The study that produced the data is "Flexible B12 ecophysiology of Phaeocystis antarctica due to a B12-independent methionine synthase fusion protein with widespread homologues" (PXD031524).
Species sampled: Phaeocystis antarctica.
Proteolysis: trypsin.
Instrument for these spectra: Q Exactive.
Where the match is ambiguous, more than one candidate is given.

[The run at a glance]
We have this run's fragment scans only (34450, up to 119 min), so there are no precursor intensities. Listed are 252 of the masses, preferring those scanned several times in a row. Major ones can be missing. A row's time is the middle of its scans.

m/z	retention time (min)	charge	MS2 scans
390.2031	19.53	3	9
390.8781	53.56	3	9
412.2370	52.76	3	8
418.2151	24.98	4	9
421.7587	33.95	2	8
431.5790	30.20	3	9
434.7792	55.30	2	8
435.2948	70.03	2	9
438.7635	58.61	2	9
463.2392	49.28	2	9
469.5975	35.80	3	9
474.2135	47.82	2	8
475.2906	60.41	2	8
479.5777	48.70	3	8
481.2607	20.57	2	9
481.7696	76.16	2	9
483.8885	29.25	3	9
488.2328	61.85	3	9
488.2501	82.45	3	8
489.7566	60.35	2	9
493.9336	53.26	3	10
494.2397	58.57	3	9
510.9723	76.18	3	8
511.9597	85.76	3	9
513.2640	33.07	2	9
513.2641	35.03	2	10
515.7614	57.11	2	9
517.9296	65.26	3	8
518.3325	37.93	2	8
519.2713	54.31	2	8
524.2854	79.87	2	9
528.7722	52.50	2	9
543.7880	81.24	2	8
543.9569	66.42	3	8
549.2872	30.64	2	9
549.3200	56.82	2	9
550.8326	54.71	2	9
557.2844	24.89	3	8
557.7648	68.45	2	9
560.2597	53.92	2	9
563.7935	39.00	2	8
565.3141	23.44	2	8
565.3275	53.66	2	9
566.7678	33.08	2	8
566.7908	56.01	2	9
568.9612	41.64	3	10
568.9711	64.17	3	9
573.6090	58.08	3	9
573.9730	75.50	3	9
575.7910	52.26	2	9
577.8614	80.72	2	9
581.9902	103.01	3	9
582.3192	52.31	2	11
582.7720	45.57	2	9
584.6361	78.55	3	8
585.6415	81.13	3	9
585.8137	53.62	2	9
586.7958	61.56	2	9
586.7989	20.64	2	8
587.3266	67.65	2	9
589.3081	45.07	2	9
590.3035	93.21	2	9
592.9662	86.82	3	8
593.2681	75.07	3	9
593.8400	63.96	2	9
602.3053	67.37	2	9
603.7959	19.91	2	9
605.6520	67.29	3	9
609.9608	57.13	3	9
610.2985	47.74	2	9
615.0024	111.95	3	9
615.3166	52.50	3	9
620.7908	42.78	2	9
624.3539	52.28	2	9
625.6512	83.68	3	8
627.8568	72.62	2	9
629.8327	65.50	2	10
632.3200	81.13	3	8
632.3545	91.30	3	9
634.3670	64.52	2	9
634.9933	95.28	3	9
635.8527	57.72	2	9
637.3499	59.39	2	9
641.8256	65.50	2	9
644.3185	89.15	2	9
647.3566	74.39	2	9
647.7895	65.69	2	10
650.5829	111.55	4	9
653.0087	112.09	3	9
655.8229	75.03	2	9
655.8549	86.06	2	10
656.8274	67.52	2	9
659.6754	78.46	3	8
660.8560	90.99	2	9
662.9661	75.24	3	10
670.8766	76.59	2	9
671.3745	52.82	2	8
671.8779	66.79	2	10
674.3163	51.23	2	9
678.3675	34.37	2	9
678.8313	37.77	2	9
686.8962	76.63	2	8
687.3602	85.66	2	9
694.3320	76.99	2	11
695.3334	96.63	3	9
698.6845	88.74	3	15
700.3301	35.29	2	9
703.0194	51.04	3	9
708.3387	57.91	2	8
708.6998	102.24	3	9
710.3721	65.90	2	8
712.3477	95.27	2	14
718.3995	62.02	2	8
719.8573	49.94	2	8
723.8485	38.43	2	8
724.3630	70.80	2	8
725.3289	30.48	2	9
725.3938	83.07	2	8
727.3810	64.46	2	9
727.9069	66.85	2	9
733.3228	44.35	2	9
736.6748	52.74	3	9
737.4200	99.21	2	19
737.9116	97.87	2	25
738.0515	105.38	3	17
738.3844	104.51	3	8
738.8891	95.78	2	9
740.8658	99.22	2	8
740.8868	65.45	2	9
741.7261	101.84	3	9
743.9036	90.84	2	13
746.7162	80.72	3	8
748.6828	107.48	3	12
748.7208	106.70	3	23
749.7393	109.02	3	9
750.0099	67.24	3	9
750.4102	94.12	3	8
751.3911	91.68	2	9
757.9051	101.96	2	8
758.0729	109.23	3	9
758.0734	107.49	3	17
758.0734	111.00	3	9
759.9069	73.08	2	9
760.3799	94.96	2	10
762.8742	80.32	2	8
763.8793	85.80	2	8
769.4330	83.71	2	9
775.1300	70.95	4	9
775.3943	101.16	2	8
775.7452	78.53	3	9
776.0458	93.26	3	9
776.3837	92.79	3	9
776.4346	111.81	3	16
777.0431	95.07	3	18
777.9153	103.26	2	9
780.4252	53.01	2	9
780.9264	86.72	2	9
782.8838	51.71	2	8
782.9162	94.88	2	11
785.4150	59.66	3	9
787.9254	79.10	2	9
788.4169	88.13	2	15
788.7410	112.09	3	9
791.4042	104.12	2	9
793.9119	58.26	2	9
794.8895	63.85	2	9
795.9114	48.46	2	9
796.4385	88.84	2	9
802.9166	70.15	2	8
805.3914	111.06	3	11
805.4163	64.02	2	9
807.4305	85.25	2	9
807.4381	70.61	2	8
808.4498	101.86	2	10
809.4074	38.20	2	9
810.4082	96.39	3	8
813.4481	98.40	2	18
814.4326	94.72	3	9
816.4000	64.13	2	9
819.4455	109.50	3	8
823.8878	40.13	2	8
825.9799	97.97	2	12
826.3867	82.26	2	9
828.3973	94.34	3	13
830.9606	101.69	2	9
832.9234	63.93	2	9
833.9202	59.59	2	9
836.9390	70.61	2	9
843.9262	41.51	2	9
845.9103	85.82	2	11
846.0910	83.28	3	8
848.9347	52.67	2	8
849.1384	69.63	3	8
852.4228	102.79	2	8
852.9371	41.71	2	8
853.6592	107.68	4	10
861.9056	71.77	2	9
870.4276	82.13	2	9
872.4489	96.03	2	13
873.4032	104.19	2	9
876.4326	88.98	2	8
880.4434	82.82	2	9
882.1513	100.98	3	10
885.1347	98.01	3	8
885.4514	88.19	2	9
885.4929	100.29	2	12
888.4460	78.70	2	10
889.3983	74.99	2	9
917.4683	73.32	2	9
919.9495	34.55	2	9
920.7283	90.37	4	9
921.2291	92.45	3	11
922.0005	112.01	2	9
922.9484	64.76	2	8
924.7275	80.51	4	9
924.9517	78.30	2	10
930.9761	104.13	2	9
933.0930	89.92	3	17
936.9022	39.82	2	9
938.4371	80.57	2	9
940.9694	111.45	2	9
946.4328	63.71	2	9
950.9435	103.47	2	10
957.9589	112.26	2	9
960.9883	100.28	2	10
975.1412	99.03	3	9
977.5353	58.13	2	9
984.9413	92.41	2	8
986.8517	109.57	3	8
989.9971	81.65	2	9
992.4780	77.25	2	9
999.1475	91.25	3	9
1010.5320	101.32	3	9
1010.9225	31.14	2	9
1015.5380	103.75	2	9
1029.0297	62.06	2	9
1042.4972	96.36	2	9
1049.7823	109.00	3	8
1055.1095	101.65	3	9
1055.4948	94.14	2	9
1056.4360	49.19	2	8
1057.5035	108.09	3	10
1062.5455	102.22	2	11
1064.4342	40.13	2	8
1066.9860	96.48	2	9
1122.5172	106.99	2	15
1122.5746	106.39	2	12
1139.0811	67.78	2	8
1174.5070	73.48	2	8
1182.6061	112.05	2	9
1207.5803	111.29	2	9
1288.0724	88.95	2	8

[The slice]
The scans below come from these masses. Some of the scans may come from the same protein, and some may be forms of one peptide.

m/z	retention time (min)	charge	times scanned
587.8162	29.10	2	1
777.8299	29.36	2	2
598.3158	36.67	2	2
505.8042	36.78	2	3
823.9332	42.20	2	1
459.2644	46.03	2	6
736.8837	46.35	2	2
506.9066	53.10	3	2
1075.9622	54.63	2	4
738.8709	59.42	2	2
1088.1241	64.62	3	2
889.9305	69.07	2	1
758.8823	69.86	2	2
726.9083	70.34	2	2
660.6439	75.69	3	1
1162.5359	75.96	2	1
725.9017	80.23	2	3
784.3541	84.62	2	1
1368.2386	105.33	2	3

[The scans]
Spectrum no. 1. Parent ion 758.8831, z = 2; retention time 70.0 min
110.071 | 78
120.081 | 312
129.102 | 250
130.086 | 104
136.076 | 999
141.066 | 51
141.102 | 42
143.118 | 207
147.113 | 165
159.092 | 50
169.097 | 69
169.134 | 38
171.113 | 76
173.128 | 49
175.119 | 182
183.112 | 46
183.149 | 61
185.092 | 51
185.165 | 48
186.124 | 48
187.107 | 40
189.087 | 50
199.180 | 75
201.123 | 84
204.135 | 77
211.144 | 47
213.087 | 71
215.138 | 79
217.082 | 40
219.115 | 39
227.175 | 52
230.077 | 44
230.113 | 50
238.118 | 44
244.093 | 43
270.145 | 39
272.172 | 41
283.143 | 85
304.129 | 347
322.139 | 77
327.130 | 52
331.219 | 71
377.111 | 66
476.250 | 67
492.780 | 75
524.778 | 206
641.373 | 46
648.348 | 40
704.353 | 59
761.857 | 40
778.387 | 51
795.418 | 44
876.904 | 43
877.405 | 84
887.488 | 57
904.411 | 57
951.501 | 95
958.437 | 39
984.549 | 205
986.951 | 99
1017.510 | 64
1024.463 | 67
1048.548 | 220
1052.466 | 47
Matched peaks:
* 147.11 = y1 +K
* 204.14 = y2 +G
* 951.50 = y9
* 476.25 = y9++
* 1048.55 = y10 +P
* 524.78 = y10++
* 322.14 = b3 +GTY
* 129.10 = y1-H2O
* 130.09 = y1-NH3
* 186.12 = y2-H2O
* 187.11 = y2-NH3
* 984.55 = y10-CH4SO
* 492.78 = y10-CH4SO++
* 141.07 = b2-H2O
* 304.13 = b3-H2O
* 183.15 = internal PI-CO
* 211.14 = internal PI
* 120.08 = imm(F)
* 136.08 = imm(Y)
Candidate sequences:
- GTYFPPIAM(+15.99)VGYGK (0.90)
From: Uncharacterized protein (PANT1444_LOCUS9511, A0A7S0EJA9)

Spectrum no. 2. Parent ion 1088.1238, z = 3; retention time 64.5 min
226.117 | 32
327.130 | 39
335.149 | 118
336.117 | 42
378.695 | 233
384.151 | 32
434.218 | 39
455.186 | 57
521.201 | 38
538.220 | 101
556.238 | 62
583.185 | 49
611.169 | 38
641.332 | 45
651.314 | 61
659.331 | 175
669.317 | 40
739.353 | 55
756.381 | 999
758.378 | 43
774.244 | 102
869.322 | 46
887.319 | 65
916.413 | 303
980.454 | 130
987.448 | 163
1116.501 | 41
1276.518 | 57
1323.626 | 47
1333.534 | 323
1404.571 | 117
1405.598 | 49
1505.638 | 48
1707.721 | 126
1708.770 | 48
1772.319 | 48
Matched peaks:
* 335.15 = y2 +C(+57.02)R
* 434.22 = y3 +V
* 659.33 = y6 +PGA
* 756.38 = y7 +P
* 378.70 = y7++
* 916.41 = y8 +C(+57.02)
* 987.45 = y9 +A
* 1116.50 = y10 +E
* 1276.52 = y11 +C(+57.02)
* 1333.53 = y12 +G
* 1404.57 = y13 +A
* 1505.64 = y14 +T
* 1707.72 = y16 +TT
* 611.17 = b5
* 774.24 = b6 +Y
* 887.32 = b7 +L
* 739.35 = y7-NH3
* 869.32 = b7-H2O
* 583.19 = a5
* 226.12 = internal PGA
* 327.13 = internal PND
* 336.12 = internal DGY
* 455.19 = internal PNDQ
* 556.24 = internal PNDQT
* 669.32 = internal PNDQTI
Candidate sequences:
- C(+57.02)DDGYYLPNDQTITTTAGC(+57.02)EAC(+57.02)PPGAVC(+57.02)R (0.99)
From: Uncharacterized protein (PANT1444_LOCUS9511, A0A7S0EJA9)

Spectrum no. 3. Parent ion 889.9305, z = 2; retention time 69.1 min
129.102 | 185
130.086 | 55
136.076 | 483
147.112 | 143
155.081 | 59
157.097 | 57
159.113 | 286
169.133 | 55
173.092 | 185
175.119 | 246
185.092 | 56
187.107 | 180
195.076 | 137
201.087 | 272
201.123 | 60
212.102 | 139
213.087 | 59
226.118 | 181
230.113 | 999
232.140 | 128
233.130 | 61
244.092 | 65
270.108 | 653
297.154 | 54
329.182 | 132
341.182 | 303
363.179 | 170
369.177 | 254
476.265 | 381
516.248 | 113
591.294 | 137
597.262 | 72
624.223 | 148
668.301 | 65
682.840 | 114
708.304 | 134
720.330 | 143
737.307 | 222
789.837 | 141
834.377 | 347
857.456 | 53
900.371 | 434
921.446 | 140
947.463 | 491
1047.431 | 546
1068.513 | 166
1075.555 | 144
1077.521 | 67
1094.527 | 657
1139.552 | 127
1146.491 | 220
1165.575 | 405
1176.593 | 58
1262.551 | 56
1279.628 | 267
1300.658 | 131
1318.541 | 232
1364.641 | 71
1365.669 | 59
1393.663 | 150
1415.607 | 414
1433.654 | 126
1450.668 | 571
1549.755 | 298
Matched peaks:
* 175.12 = y1 +R
* 232.14 = y2 +G
* 363.18 = y3 +M
* 476.27 = y4 +L
* 591.29 = y5 +D
* 720.33 = y6 +E
* 834.38 = y7 +N
* 947.46 = y8 +L
* 1094.53 = y9 +F
* 1165.58 = y10 +A
* 1279.63 = y11 +N
* 1393.66 = y12 +N
* 1450.67 = y13 +G
* 1549.76 = y14 +V
* 230.11 = b2 +TQ
* 329.18 = b3 +V
* 1077.52 = y9-NH3
* 1433.65 = y13-NH3
* 212.10 = b2-H2O
* 213.09 = b2-NH3
* 369.18 = b4-NH3
* 597.26 = b6-NH3
* 668.30 = b7-NH3
* 129.10 = internal VG-CO
* 157.10 = internal VG
* 244.09 = internal NE
Candidate sequences:
- TQVGNNAFLNEDLMGR (0.99)
From: Zeta-carotene desaturase, chloroplastic/chromoplastic (PANT1444_LOCUS20762, A0A7S0I513)

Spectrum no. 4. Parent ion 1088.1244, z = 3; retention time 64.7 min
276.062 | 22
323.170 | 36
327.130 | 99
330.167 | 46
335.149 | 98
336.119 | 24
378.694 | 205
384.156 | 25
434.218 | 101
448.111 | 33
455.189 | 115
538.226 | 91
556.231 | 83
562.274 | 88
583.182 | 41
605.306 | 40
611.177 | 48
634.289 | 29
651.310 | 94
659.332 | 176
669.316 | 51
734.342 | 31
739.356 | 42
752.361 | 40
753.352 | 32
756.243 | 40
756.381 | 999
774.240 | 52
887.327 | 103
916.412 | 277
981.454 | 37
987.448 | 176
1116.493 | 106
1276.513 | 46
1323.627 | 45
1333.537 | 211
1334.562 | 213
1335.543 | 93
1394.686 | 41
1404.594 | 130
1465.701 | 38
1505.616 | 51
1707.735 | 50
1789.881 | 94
Same precursor as scan 2 and at about the same time. Shared peaks include scan 2's y8, y9, y10, y11, y12, y13, y14 and y16.
Matched peaks:
* 335.15 = y2 +C(+57.02)R
* 434.22 = y3 +V
* 562.27 = y5 +GA
* 659.33 = y6 +P
* 330.17 = y6++
* 756.38 = y7 +P
* 378.69 = y7++
* 916.41 = y8 +C(+57.02)
* 987.45 = y9 +A
* 1116.49 = y10 +E
* 1276.51 = y11 +C(+57.02)
* 1333.54 = y12 +G
* 1404.59 = y13 +A
* 1505.62 = y14 +T
* 1707.74 = y16 +TT
* 276.06 = b2 +C(+57.02)D
* 448.11 = b4 +DG
* 611.18 = b5 +Y
* 774.24 = b6 +Y
* 887.33 = b7 +L
* 739.36 = y7-NH3
* 756.24 = b6-H2O
* 583.18 = a5
* 323.17 = internal PPGA
* 327.13 = internal PND
* 336.12 = internal DGY
* 384.16 = internal GYY
* 455.19 = internal PNDQ
* 669.32 = internal PNDQTI
Candidate sequences:
- C(+57.02)DDGYYLPNDQTITTTAGC(+57.02)EAC(+57.02)PPGAVC(+57.02)R (0.99)
From: Uncharacterized protein (PANT1444_LOCUS9511, A0A7S0EJA9)

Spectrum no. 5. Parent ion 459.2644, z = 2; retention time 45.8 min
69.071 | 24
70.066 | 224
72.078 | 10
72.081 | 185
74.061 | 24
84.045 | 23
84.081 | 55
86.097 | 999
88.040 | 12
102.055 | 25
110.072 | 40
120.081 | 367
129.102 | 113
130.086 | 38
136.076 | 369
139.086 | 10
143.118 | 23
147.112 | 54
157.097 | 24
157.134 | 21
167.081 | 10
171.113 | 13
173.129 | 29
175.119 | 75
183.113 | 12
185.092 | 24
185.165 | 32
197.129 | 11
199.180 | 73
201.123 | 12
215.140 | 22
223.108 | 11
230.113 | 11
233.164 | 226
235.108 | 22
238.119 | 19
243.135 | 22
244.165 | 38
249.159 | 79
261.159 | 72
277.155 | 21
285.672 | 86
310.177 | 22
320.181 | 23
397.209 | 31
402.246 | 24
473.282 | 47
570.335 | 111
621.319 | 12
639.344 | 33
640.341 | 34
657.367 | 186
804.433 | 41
Matched peaks: nothing assigned
Candidate sequences: unassigned

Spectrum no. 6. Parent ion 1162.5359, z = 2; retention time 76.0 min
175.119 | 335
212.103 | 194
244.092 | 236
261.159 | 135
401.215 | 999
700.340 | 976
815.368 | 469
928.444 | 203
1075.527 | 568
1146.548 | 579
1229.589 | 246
Matched peaks:
* 175.12 = y1 +R
* 401.22 = y3 +PE
* 700.34 = y6 +GNQ
* 815.37 = y7 +D
* 928.44 = y8 +L
* 1075.53 = y9 +F
* 1146.55 = y10 +A
* 261.16 = b2 +FL
* 1229.59 = y11-CH4SO
* 244.09 = internal NE
Candidate sequences:
- FLNEDNGLQM(+15.99)AFLDGNQPER (0.90)
From: 15-cis-phytoene desaturase, chloroplastic/chromoplastic (PANT1444_LOCUS20777, A0A7S0NFU5)

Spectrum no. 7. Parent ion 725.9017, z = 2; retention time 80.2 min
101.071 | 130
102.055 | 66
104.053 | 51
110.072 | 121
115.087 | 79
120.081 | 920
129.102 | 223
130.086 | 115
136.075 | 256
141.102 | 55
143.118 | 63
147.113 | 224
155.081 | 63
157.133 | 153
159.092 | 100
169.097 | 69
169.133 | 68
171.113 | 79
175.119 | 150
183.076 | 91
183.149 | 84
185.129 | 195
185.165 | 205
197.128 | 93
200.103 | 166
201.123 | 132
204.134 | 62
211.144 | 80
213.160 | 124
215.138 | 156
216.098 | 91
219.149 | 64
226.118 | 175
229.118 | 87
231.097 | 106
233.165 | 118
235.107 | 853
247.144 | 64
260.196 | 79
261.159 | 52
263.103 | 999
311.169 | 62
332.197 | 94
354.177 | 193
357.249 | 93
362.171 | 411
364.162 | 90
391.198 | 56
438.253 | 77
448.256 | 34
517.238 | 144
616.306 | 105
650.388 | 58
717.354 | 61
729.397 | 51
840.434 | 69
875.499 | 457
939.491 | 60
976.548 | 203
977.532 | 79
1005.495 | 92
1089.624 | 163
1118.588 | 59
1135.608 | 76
Matched peaks:
* 147.11 = y1 +K
* 260.20 = y2 +L
* 650.39 = y5 +QYV
* 875.50 = y7 +PQ
* 438.25 = y7++
* 976.55 = y8 +T
* 1089.62 = y9 +L
* 263.10 = b2 +DF
* 362.17 = b3 +V
* 129.10 = y1-H2O
* 130.09 = y1-NH3
* 235.11 = a2
* 185.17 = internal VL-CO
* 197.13 = internal LT-H2O
* 213.16 = internal VL
* 215.14 = internal LT
* 219.15 = internal FV-CO
* 226.12 = internal PQ
* 247.14 = internal FV
* 354.18 = internal PQQ
* 391.20 = internal QYV
* 517.24 = internal PQQY
* 616.31 = internal PQQYV
* 729.40 = internal PQQYVL
* 101.07 = imm(Q)
* 120.08 = imm(F)
* 136.08 = imm(Y)
Candidate sequences:
- DFVLTPQQYVLK (0.99)
From: Peptidase A1 domain-containing protein (PANT1444_LOCUS971, A0A6T7MWQ6)

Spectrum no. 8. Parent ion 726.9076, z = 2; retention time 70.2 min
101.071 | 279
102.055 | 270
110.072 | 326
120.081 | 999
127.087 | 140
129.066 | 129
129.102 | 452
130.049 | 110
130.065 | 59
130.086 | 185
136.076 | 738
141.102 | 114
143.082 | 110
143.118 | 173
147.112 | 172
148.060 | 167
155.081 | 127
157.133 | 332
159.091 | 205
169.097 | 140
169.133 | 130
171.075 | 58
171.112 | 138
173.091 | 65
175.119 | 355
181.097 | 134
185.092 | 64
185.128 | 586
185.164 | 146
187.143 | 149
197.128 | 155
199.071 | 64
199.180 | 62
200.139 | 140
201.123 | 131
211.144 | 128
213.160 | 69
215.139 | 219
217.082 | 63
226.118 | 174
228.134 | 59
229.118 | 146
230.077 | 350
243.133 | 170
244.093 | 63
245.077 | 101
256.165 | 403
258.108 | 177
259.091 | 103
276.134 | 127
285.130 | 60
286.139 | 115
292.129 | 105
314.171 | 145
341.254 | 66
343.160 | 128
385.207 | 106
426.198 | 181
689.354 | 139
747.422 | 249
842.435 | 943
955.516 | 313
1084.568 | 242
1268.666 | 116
Matched peaks:
* 175.12 = y1 +R
* 842.44 = y7
* 955.52 = y8 +L
* 1084.57 = y9 +E
* 1268.67 = y11 +AL
* 185.13 = b2 +LA
* 256.17 = b3 +A
* 157.13 = a2
* 314.17 = internal ALE
* 385.21 = internal AALE
* 101.07 = imm(Q)
* 102.06 = imm(E)
Candidate sequences:
- LAALELPQEEALR (0.99)
From: leucine--tRNA ligase (PANT1444_LOCUS3875, A0A7S0HDB7)

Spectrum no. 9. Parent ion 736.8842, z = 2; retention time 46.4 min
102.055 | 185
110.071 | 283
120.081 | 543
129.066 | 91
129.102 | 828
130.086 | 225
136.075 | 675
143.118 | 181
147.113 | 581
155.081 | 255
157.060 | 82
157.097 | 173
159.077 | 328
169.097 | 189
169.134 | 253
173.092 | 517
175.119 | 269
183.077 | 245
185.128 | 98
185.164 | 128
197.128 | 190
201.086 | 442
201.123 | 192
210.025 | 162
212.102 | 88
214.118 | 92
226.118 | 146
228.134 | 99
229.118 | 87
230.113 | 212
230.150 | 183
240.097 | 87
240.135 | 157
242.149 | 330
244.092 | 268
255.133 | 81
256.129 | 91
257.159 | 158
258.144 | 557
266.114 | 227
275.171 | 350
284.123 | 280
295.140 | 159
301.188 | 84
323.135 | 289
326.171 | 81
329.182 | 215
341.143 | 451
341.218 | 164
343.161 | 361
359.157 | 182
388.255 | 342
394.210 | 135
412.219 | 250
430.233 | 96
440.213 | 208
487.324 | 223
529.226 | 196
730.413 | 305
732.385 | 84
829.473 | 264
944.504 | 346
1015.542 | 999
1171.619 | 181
Matched peaks:
* 147.11 = y1 +K
* 275.17 = y2 +Q
* 388.26 = y3 +I
* 487.32 = y4 +V
* 730.41 = y6 +NE
* 829.47 = y7 +V
* 944.50 = y8 +D
* 1015.54 = y9 +A
* 1171.62 = y11 +GV
* 201.09 = b2 +EA
* 359.16 = b4 +TG
* 129.10 = y1-H2O
* 130.09 = y1-NH3
* 257.16 = y2-H2O
* 258.14 = y2-NH3
* 183.08 = b2-H2O
* 284.12 = b3-H2O
* 341.14 = b4-H2O
* 440.21 = b5-H2O
* 102.06 = a1
* 173.09 = a2
* 157.10 = internal GV
* 159.08 = internal TG
* 201.12 = internal EV-CO
* 212.10 = internal ATG-H2O
* 214.12 = internal VN
* 228.13 = internal GVA
* 229.12 = internal EV
* 230.11 = internal ATG
* 242.15 = internal IQ
* 244.09 = internal NE
* 329.18 = internal ATGV
* 341.22 = internal VIQ
* 343.16 = internal VNE
Candidate sequences:
- EATGVADVNEVIQK (0.99)
From: ODAD1 central coiled coil region domain-containing protein (PANT1444_LOCUS8630, A0A7S0EIR7)

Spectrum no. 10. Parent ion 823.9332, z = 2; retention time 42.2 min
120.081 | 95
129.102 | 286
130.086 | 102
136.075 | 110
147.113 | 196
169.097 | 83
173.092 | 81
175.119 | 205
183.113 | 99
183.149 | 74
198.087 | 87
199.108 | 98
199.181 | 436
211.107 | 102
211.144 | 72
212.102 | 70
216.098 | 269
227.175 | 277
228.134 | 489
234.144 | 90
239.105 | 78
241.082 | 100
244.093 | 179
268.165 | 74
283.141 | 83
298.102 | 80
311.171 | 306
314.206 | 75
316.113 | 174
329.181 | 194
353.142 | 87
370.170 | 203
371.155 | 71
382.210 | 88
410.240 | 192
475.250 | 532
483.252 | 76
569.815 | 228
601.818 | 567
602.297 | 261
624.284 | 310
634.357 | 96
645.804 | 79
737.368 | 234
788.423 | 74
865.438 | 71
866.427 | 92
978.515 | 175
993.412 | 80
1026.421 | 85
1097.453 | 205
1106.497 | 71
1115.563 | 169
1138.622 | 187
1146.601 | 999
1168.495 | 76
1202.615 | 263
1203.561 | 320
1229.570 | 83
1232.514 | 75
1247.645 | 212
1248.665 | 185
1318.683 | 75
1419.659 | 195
Matched peaks:
* 147.11 = y1 +K
* 234.14 = y2 +S
* 624.28 = y6
* 737.37 = y7 +I
* 978.52 = y9 +LQ
* 1146.60 = y11 +PA
* 1247.65 = y12 +T
* 1318.68 = y13 +A
* 228.13 = b2 +IN
* 329.18 = b3 +T
* 129.10 = y1-H2O
* 130.09 = y1-NH3
* 211.11 = b2-NH3
* 311.17 = b3-H2O
* 382.21 = b4-H2O
* 483.25 = b5-H2O
* 410.24 = internal PALQ
Candidate sequences:
- INTATPALQISSSESK (0.99)
From: Uncharacterized protein (PANT1444_LOCUS10810, A0A7S0EMQ4)

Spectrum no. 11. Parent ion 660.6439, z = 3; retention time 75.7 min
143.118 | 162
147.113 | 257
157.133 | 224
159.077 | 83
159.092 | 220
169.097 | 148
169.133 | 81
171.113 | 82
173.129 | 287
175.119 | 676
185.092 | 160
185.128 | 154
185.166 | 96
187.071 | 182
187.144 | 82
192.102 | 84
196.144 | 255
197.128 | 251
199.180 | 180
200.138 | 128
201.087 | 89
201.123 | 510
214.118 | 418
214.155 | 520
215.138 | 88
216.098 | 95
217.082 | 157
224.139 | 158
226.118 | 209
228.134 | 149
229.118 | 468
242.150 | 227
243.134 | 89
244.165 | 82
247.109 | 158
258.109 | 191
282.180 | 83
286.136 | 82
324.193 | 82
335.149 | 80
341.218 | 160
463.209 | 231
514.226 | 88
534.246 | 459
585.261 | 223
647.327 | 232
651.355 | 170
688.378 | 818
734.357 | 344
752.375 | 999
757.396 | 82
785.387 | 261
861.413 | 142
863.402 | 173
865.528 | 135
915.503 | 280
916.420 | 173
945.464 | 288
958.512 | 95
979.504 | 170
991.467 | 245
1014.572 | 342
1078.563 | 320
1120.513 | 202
Matched peaks:
* 175.12 = y1 +R
* 335.15 = y2 +C(+57.02)
* 463.21 = y3 +Q
* 534.25 = y4 +A
* 647.33 = y5 +L
* 734.36 = y6 +S
* 863.40 = y7 +E
* 991.47 = y9 +GA
* 1120.51 = y10 +E
* 916.42 = y8-H2O
* 216.10 = a3
* 258.11 = internal EGA
Candidate sequences:
- DGAM(+15.99)TLGVVEGAESLAQC(+57.02)R (0.99)
From: Uncharacterized protein (PANT1444_LOCUS9511, A0A7S0EJA9)

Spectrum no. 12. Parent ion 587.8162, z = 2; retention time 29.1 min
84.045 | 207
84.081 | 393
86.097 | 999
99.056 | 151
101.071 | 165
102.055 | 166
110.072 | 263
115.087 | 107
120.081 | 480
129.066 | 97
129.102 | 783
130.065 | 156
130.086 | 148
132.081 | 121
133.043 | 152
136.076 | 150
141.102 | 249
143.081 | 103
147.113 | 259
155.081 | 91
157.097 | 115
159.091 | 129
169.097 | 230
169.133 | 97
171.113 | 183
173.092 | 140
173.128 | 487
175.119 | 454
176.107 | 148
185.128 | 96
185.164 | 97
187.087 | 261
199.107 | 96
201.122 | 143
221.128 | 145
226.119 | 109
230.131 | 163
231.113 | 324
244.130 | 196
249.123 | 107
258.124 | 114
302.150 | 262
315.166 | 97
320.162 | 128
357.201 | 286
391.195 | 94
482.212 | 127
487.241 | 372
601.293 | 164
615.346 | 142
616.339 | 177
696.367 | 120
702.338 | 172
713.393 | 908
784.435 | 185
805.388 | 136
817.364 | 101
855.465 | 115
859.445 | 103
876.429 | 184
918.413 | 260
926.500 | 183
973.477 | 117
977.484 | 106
Matched peaks:
* 175.12 = y1 +R
* 616.34 = y6
* 713.39 = y7 +P
* 357.20 = y7++
* 784.44 = y8 +A
* 855.47 = y9 +A
* 926.50 = y10 +A
* 249.12 = b2 +FT
* 320.16 = b3 +A
* 391.20 = b4 +A
* 696.37 = y7-NH3
* 231.11 = b2-H2O
* 302.15 = b3-H2O
* 221.13 = a2
* 226.12 = internal TAA-H2O
* 244.13 = internal TAA
* 315.17 = internal TAAA
* 120.08 = imm(F)
Candidate sequences:
- FTAAAPPSSAVR (0.99)
From: Next to BRCA1 central domain-containing protein (PANT1444_LOCUS18844, A0A7S0I0G2)

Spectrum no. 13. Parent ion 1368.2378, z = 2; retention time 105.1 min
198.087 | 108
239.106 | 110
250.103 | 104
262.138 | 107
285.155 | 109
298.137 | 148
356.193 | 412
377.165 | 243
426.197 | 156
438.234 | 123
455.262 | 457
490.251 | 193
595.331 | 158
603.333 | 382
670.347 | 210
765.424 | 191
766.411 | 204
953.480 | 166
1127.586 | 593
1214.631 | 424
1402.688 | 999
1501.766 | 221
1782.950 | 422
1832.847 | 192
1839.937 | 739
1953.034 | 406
Matched peaks: nothing assigned
Candidate sequences: unidentified

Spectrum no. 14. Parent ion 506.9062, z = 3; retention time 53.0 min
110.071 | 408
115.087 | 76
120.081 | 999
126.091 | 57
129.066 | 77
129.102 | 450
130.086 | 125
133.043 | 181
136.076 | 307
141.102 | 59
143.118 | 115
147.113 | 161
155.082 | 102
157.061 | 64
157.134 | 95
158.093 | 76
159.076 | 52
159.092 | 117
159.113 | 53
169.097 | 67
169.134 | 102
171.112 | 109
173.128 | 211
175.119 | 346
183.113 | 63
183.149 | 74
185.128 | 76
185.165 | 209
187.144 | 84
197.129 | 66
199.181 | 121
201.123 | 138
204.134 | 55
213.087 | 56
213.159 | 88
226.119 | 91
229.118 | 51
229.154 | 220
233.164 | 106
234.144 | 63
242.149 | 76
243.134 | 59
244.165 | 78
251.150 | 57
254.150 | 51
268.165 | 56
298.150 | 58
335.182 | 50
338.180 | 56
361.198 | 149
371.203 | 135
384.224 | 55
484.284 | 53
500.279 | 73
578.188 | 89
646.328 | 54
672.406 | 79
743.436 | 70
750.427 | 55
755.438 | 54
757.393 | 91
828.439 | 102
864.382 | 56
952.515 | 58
Matched peaks:
* 147.11 = y1 +K
* 234.14 = y2 +S
* 371.20 = y3 +H
* 484.28 = y4 +L
* 757.39 = y6 +C(+57.02)L
* 828.44 = y7 +A
* 578.19 = b5
* 129.10 = y1-H2O
* 130.09 = y1-NH3
* 133.04 = a1
* 110.07 = imm(H)
Candidate sequences:
- C(+57.02)SDTNIAC(+57.02)LLHSK (0.99)
From: Peptidase A1 domain-containing protein (PANT1444_LOCUS971, A0A6T7MWQ6)

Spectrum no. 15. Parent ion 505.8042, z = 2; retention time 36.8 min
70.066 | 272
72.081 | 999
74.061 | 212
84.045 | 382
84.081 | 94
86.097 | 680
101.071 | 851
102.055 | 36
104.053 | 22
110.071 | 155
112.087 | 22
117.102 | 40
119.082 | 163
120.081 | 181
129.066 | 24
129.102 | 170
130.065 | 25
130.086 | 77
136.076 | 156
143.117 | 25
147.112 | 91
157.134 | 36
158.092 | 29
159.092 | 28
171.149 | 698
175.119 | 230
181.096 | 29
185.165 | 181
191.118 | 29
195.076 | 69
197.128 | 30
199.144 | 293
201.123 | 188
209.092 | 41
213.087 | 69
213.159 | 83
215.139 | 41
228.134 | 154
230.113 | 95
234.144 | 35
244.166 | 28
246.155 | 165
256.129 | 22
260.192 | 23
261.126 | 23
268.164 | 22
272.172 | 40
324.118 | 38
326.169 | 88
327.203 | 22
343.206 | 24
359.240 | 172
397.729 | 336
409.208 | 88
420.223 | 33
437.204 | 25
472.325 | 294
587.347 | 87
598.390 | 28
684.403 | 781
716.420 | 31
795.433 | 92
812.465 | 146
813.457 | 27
Matched peaks:
* 175.12 = y1 +R
* 246.16 = y2 +A
* 359.24 = y3 +I
* 472.33 = y4 +I
* 587.35 = y5 +D
* 684.40 = y6 +P
* 812.47 = y7 +Q
* 199.14 = b2 +VV
* 327.20 = b3 +Q
* 158.09 = y1-NH3
* 795.43 = y7-NH3
* 397.73 = y7-H2O++
* 171.15 = a2
* 213.09 = internal PD
* 228.13 = internal VQ
* 326.17 = internal PDI
* 70.07 = imm(P)
* 72.08 = imm(V)
* 84.05 = imm(Q-NH3)
* 86.10 = imm(L/I)
* 101.07 = imm(Q)
* 112.09 = imm(R-NH3)
Candidate sequences:
- VVQPDIIAR (0.99)
From: 15-cis-phytoene desaturase, chloroplastic/chromoplastic (PANT1444_LOCUS20777, A0A7S0NFU5)

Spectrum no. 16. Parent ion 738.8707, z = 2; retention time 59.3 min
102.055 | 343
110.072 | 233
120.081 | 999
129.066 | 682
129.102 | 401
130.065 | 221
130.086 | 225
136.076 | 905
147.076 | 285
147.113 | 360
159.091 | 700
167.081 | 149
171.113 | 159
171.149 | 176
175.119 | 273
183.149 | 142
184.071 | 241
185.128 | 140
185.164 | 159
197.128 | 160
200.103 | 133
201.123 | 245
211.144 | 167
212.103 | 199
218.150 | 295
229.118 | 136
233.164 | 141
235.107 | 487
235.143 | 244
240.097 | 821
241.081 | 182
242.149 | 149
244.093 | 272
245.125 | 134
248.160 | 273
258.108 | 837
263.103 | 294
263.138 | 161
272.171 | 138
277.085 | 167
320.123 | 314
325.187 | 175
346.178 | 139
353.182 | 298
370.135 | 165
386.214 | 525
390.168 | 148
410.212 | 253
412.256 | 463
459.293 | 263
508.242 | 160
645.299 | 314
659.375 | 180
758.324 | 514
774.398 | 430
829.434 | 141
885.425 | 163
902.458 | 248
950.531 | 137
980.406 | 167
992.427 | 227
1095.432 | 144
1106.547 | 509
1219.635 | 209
Matched peaks:
* 147.11 = y1 +K
* 218.15 = y2 +A
* 459.29 = y4 +QL
* 659.38 = y6 +AE
* 774.40 = y7 +D
* 902.46 = y8 +Q
* 1106.55 = y10 +GF
* 1219.64 = y11 +I
* 258.11 = b2 +EQ
* 129.10 = y1-H2O
* 130.09 = y1-NH3
* 201.12 = y2-NH3
* 885.43 = y8-NH3
* 240.10 = b2-H2O
* 241.08 = b2-NH3
* 353.18 = b3-H2O
* 102.06 = a1
* 120.08 = imm(F)
Candidate sequences:
- EQIGFQDAEQLAK (0.99)
From: Uncharacterized protein (PANT1444_LOCUS19705, A0A7S0I2D7)
Likely also present: DFGYSFPC(+57.02)DGPGR, 2+, precursor 737.81. Ions: y1 175.12, b2 263.10, b3 320.12, y4 386.21, y7 758.32, y9 992.43

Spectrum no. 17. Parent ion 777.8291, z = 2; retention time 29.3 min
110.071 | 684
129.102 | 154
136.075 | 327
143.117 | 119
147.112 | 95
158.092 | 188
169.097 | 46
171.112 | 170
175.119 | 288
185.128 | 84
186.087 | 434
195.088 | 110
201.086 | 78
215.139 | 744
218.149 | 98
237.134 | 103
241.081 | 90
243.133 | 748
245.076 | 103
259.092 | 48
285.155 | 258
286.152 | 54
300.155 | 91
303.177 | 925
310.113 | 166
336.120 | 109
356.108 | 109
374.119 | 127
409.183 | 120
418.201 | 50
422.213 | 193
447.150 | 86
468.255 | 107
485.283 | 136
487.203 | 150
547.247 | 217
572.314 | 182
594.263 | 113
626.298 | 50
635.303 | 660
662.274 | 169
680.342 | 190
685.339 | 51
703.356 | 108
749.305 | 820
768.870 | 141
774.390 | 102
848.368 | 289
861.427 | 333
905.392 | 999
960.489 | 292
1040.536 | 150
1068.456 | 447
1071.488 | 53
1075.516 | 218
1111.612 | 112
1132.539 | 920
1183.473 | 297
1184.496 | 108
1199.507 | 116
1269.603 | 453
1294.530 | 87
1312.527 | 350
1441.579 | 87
Matched peaks:
* 175.12 = y1 +R
* 303.18 = y2 +Q
* 418.20 = y3 +D
* 547.25 = y4 +E
* 662.27 = y5 +D
* 749.31 = y6 +S
* 848.37 = y7 +V
* 905.39 = y8 +G
* 1068.46 = y9 +Y
* 1183.47 = y10 +D
* 1312.53 = y11 +E
* 1441.58 = y12 +E
* 243.13 = b2 +LE
* 487.20 = b4 +ED
* 158.09 = y1-NH3
* 286.15 = y2-NH3
* 1294.53 = y11-H2O
* 215.14 = a2
* 241.08 = internal EE-H2O
* 245.08 = internal ED
* 259.09 = internal EE
* 336.12 = internal DYG
* 356.11 = internal EED-H2O
* 374.12 = internal EED
* 136.08 = imm(Y)
Candidate sequences:
- LEEDYGVSDEDQR (0.99)
From: SAM domain-containing protein (PANT1444_LOCUS14193, A0A7S0EXF6)

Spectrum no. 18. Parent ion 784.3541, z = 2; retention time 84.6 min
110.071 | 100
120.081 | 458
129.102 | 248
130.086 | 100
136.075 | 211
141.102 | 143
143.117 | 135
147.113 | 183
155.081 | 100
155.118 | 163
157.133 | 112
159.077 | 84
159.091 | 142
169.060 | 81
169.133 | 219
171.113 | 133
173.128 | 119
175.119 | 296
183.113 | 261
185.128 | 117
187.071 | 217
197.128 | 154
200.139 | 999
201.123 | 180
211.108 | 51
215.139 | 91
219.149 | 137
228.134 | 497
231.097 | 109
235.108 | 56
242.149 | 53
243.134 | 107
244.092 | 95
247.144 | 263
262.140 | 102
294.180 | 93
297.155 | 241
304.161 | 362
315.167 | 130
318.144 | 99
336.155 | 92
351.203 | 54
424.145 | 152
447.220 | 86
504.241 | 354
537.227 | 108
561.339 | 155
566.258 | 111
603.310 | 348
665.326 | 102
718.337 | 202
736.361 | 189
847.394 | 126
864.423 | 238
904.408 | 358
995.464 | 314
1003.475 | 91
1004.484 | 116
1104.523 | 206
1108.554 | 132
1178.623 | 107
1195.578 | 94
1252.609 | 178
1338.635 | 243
Matched peaks:
* 175.12 = y1 +R
* 304.16 = y2 +E
* 566.26 = y4 +FD
* 665.33 = y5 +V
* 736.36 = y6 +A
* 864.42 = y7 +Q
* 995.46 = y8 +M
* 1108.55 = y9 +L
* 1195.58 = y10 +S
* 1252.61 = y11 +G
* 187.07 = b2 +EG
* 847.39 = y7-NH3
* 169.06 = b2-H2O
* 159.08 = a2
* 244.09 = internal GEG
* 120.08 = imm(F)
Candidate sequences:
- EGEGSLMQAVFDER (0.99)
From: Zeta-carotene desaturase, chloroplastic/chromoplastic (PANT1444_LOCUS20762, A0A7S0I513)
Likely also present: NISFTVWDVGGQDK, 2+, precursor 783.38. Ions: y1 147.11, b2 228.13, y2 262.14, b3 315.17, y4 447.22, y5 504.24, y6 603.31, y7 718.34, y12 1338.64

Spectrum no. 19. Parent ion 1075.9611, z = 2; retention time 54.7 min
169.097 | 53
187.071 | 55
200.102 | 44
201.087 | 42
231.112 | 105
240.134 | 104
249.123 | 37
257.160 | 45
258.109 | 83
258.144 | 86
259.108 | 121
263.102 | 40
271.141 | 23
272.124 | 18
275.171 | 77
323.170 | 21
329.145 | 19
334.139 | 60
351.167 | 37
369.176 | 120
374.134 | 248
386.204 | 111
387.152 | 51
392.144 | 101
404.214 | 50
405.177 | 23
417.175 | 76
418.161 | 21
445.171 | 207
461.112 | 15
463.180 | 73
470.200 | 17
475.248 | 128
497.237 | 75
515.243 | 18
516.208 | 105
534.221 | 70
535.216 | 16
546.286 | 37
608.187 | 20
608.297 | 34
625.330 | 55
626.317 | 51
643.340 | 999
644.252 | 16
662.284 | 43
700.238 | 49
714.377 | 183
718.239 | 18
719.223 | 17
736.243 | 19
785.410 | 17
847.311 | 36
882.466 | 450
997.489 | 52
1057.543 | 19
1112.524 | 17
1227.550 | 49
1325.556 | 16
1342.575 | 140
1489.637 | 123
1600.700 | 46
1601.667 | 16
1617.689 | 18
Matched peaks:
* 275.17 = y2 +QK
* 404.21 = y3 +E
* 475.25 = y4 +A
* 546.29 = y5 +A
* 643.34 = y6 +P
* 714.38 = y7 +A
* 785.41 = y8 +A
* 882.47 = y9 +P
* 997.49 = y10 +D
* 1112.52 = y11 +D
* 1227.55 = y12 +D
* 1342.58 = y13 +D
* 1489.64 = y14 +F
* 1617.69 = y15 +Q
* 392.14 = b3 +EFD
* 463.18 = b4 +A
* 534.22 = b5 +A
* 662.28 = b6 +Q
* 257.16 = y2-H2O
* 258.14 = y2-NH3
* 386.20 = y3-H2O
* 625.33 = y6-H2O
* 626.32 = y6-NH3
* 1325.56 = y13-NH3
* 259.11 = b2-H2O
* 374.13 = b3-H2O
* 445.17 = b4-H2O
* 516.21 = b5-H2O
* 249.12 = a2
* 169.10 = internal PA
* 187.07 = internal DA
* 200.10 = internal AQ
* 201.09 = internal AE
* 240.13 = internal PAA
* 258.11 = internal EQ
* 263.10 = internal FD
* 271.14 = internal AAQ
* 272.12 = internal AAE
* 329.15 = internal AEQ
* 334.14 = internal FDA
* 369.18 = internal PAAE
* 405.18 = internal FDAA
* 461.11 = internal DDDD
* 497.24 = internal PAAEQ
Candidate sequences:
- EFDAAQFDDDDPAAPAAEQK (0.99)
From: 15-cis-phytoene desaturase, chloroplastic/chromoplastic (PANT1444_LOCUS20777, A0A7S0NFU5)

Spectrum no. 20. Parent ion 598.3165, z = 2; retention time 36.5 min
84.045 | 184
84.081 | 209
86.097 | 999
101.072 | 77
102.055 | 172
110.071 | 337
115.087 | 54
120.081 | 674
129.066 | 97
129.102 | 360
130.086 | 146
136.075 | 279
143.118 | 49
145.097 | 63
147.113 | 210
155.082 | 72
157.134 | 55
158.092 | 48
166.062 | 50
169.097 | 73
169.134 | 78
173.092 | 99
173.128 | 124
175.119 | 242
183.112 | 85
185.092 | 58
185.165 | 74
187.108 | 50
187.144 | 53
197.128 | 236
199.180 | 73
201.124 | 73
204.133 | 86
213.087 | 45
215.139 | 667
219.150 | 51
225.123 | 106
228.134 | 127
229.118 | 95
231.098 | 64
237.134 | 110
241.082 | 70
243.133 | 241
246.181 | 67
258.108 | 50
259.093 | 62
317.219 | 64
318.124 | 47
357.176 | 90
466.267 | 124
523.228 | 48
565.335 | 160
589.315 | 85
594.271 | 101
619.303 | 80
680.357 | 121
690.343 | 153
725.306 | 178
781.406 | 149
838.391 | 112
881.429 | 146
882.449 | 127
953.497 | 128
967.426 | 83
Matched peaks:
* 147.11 = y1 +K
* 246.18 = y2 +V
* 466.27 = y4 +GY
* 565.34 = y5 +V
* 680.36 = y6 +D
* 781.41 = y7 +T
* 882.45 = y8 +T
* 953.50 = y9 +A
* 243.13 = b2 +EL
* 129.10 = y1-H2O
* 130.09 = y1-NH3
* 225.12 = b2-H2O
* 102.06 = a1
* 215.14 = a2
* 589.32 = prec-H2O++
* 145.10 = internal AT-CO
* 155.08 = internal AT-H2O
* 173.09 = internal AT
* 84.05 = imm(E-H2O)
* 84.08 = imm(K-NH3)
* 86.10 = imm(L/I)
* 136.08 = imm(Y)
Candidate sequences:
- ELATTDVGYVK (0.99)
From: leucine--tRNA ligase (PANT1444_LOCUS3875, A0A7S0HDB7)

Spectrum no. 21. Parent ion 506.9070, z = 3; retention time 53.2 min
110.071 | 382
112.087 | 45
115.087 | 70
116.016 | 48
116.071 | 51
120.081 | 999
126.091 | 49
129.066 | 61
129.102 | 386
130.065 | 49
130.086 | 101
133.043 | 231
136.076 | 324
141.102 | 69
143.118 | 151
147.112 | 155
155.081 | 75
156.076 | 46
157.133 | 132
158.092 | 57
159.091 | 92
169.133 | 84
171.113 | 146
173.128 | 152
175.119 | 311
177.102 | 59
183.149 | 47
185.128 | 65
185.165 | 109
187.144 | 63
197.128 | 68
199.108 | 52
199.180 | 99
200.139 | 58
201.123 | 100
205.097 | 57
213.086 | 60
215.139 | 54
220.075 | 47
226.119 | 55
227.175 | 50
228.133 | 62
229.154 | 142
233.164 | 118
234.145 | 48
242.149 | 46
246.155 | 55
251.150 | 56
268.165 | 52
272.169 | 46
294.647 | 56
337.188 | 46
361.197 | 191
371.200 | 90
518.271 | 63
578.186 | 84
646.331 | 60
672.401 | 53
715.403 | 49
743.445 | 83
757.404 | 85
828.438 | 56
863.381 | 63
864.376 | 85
Same precursor as scan 14 and at about the same time. The peaks in common include scan 14's b5, y1, y2, y3, y6 and y7.
Matched peaks:
* 147.11 = y1 +K
* 234.15 = y2 +S
* 371.20 = y3 +H
* 757.40 = y6 +C(+57.02)LL
* 828.44 = y7 +A
* 578.19 = b5
* 129.10 = y1-H2O
* 130.09 = y1-NH3
* 177.10 = y3-H2O++
* 133.04 = a1
* 220.08 = a2
* 110.07 = imm(H)
Candidate sequences:
- C(+57.02)SDTNIAC(+57.02)LLHSK (0.99)
From: Peptidase A1 domain-containing protein (PANT1444_LOCUS971, A0A6T7MWQ6)

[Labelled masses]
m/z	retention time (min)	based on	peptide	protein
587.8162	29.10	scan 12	FTAAAPPSSAVR	Next to BRCA1 central domain-containing protein (A0A7S0I0G2)
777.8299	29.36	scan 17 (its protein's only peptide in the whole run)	LEEDYGVSDEDQR	SAM domain-containing protein (A0A7S0EXF6) (rests on one peptide)
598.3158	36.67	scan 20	ELATTDVGYVK	leucine--tRNA ligase (A0A7S0HDB7)
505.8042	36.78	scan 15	VVQPDIIAR	15-cis-phytoene desaturase, chloroplastic/chromoplastic (A0A7S0NFU5)
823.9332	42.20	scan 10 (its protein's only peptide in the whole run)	INTATPALQISSSESK	Uncharacterized protein (A0A7S0EMQ4) (rests on one peptide)
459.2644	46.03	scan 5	unknown	-
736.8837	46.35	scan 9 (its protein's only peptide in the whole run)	EATGVADVNEVIQK	ODAD1 central coiled coil region domain-containing protein (A0A7S0EIR7) (rests on one peptide)
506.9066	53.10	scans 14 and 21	C(+57.02)SDTNIAC(+57.02)LLHSK	Peptidase A1 domain-containing protein (A0A6T7MWQ6)
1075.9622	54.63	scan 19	EFDAAQFDDDDPAAPAAEQK	15-cis-phytoene desaturase, chloroplastic/chromoplastic (A0A7S0NFU5)
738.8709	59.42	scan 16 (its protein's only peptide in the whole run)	EQIGFQDAEQLAK	Uncharacterized protein (A0A7S0I2D7) (rests on one peptide)
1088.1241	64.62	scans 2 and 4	C(+57.02)DDGYYLPNDQTITTTAGC(+57.02)EAC(+57.02)PPGAVC(+57.02)R	Uncharacterized protein (A0A7S0EJA9)
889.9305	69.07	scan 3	TQVGNNAFLNEDLMGR	Zeta-carotene desaturase, chloroplastic/chromoplastic (A0A7S0I513)
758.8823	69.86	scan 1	GTYFPPIAM(+15.99)VGYGK	Uncharacterized protein (A0A7S0EJA9)
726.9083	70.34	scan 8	LAALELPQEEALR	leucine--tRNA ligase (A0A7S0HDB7)
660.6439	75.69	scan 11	DGAM(+15.99)TLGVVEGAESLAQC(+57.02)R	Uncharacterized protein (A0A7S0EJA9)
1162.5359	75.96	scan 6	FLNEDNGLQM(+15.99)AFLDGNQPER	15-cis-phytoene desaturase, chloroplastic/chromoplastic (A0A7S0NFU5)
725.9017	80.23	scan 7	DFVLTPQQYVLK	Peptidase A1 domain-containing protein (A0A6T7MWQ6)
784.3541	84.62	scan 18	EGEGSLMQAVFDER	Zeta-carotene desaturase, chloroplastic/chromoplastic (A0A7S0I513)
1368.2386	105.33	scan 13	unknown	-

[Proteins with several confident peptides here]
- Scans 1, 2, 4 and 11: 3 peptides of Uncharacterized protein (PANT1444_LOCUS9511, A0A7S0EJA9). These scans cover residues 47-108 of its 114 residues.
- Scans 3 and 18: 2 peptides of Zeta-carotene desaturase, chloroplastic/chromoplastic (PANT1444_LOCUS20762, A0A7S0I513). These scans cover residues 61-76 and 462-475 of its 588 residues.
- Scans 6, 15 and 19: 3 peptides of 15-cis-phytoene desaturase, chloroplastic/chromoplastic (PANT1444_LOCUS20777, A0A7S0NFU5). These scans cover residues 139-158, 424-432 and 468-487 of its 492 residues.
- Scans 7, 14 and 21: 2 peptides of Peptidase A1 domain-containing protein (PANT1444_LOCUS971, A0A6T7MWQ6). These scans cover residues 104-116 and 407-418 of its 469 residues.
- Scans 8 and 20: 2 peptides of leucine--tRNA ligase (PANT1444_LOCUS3875, A0A7S0HDB7). These scans cover residues 194-204 and 354-366 of its 616 residues.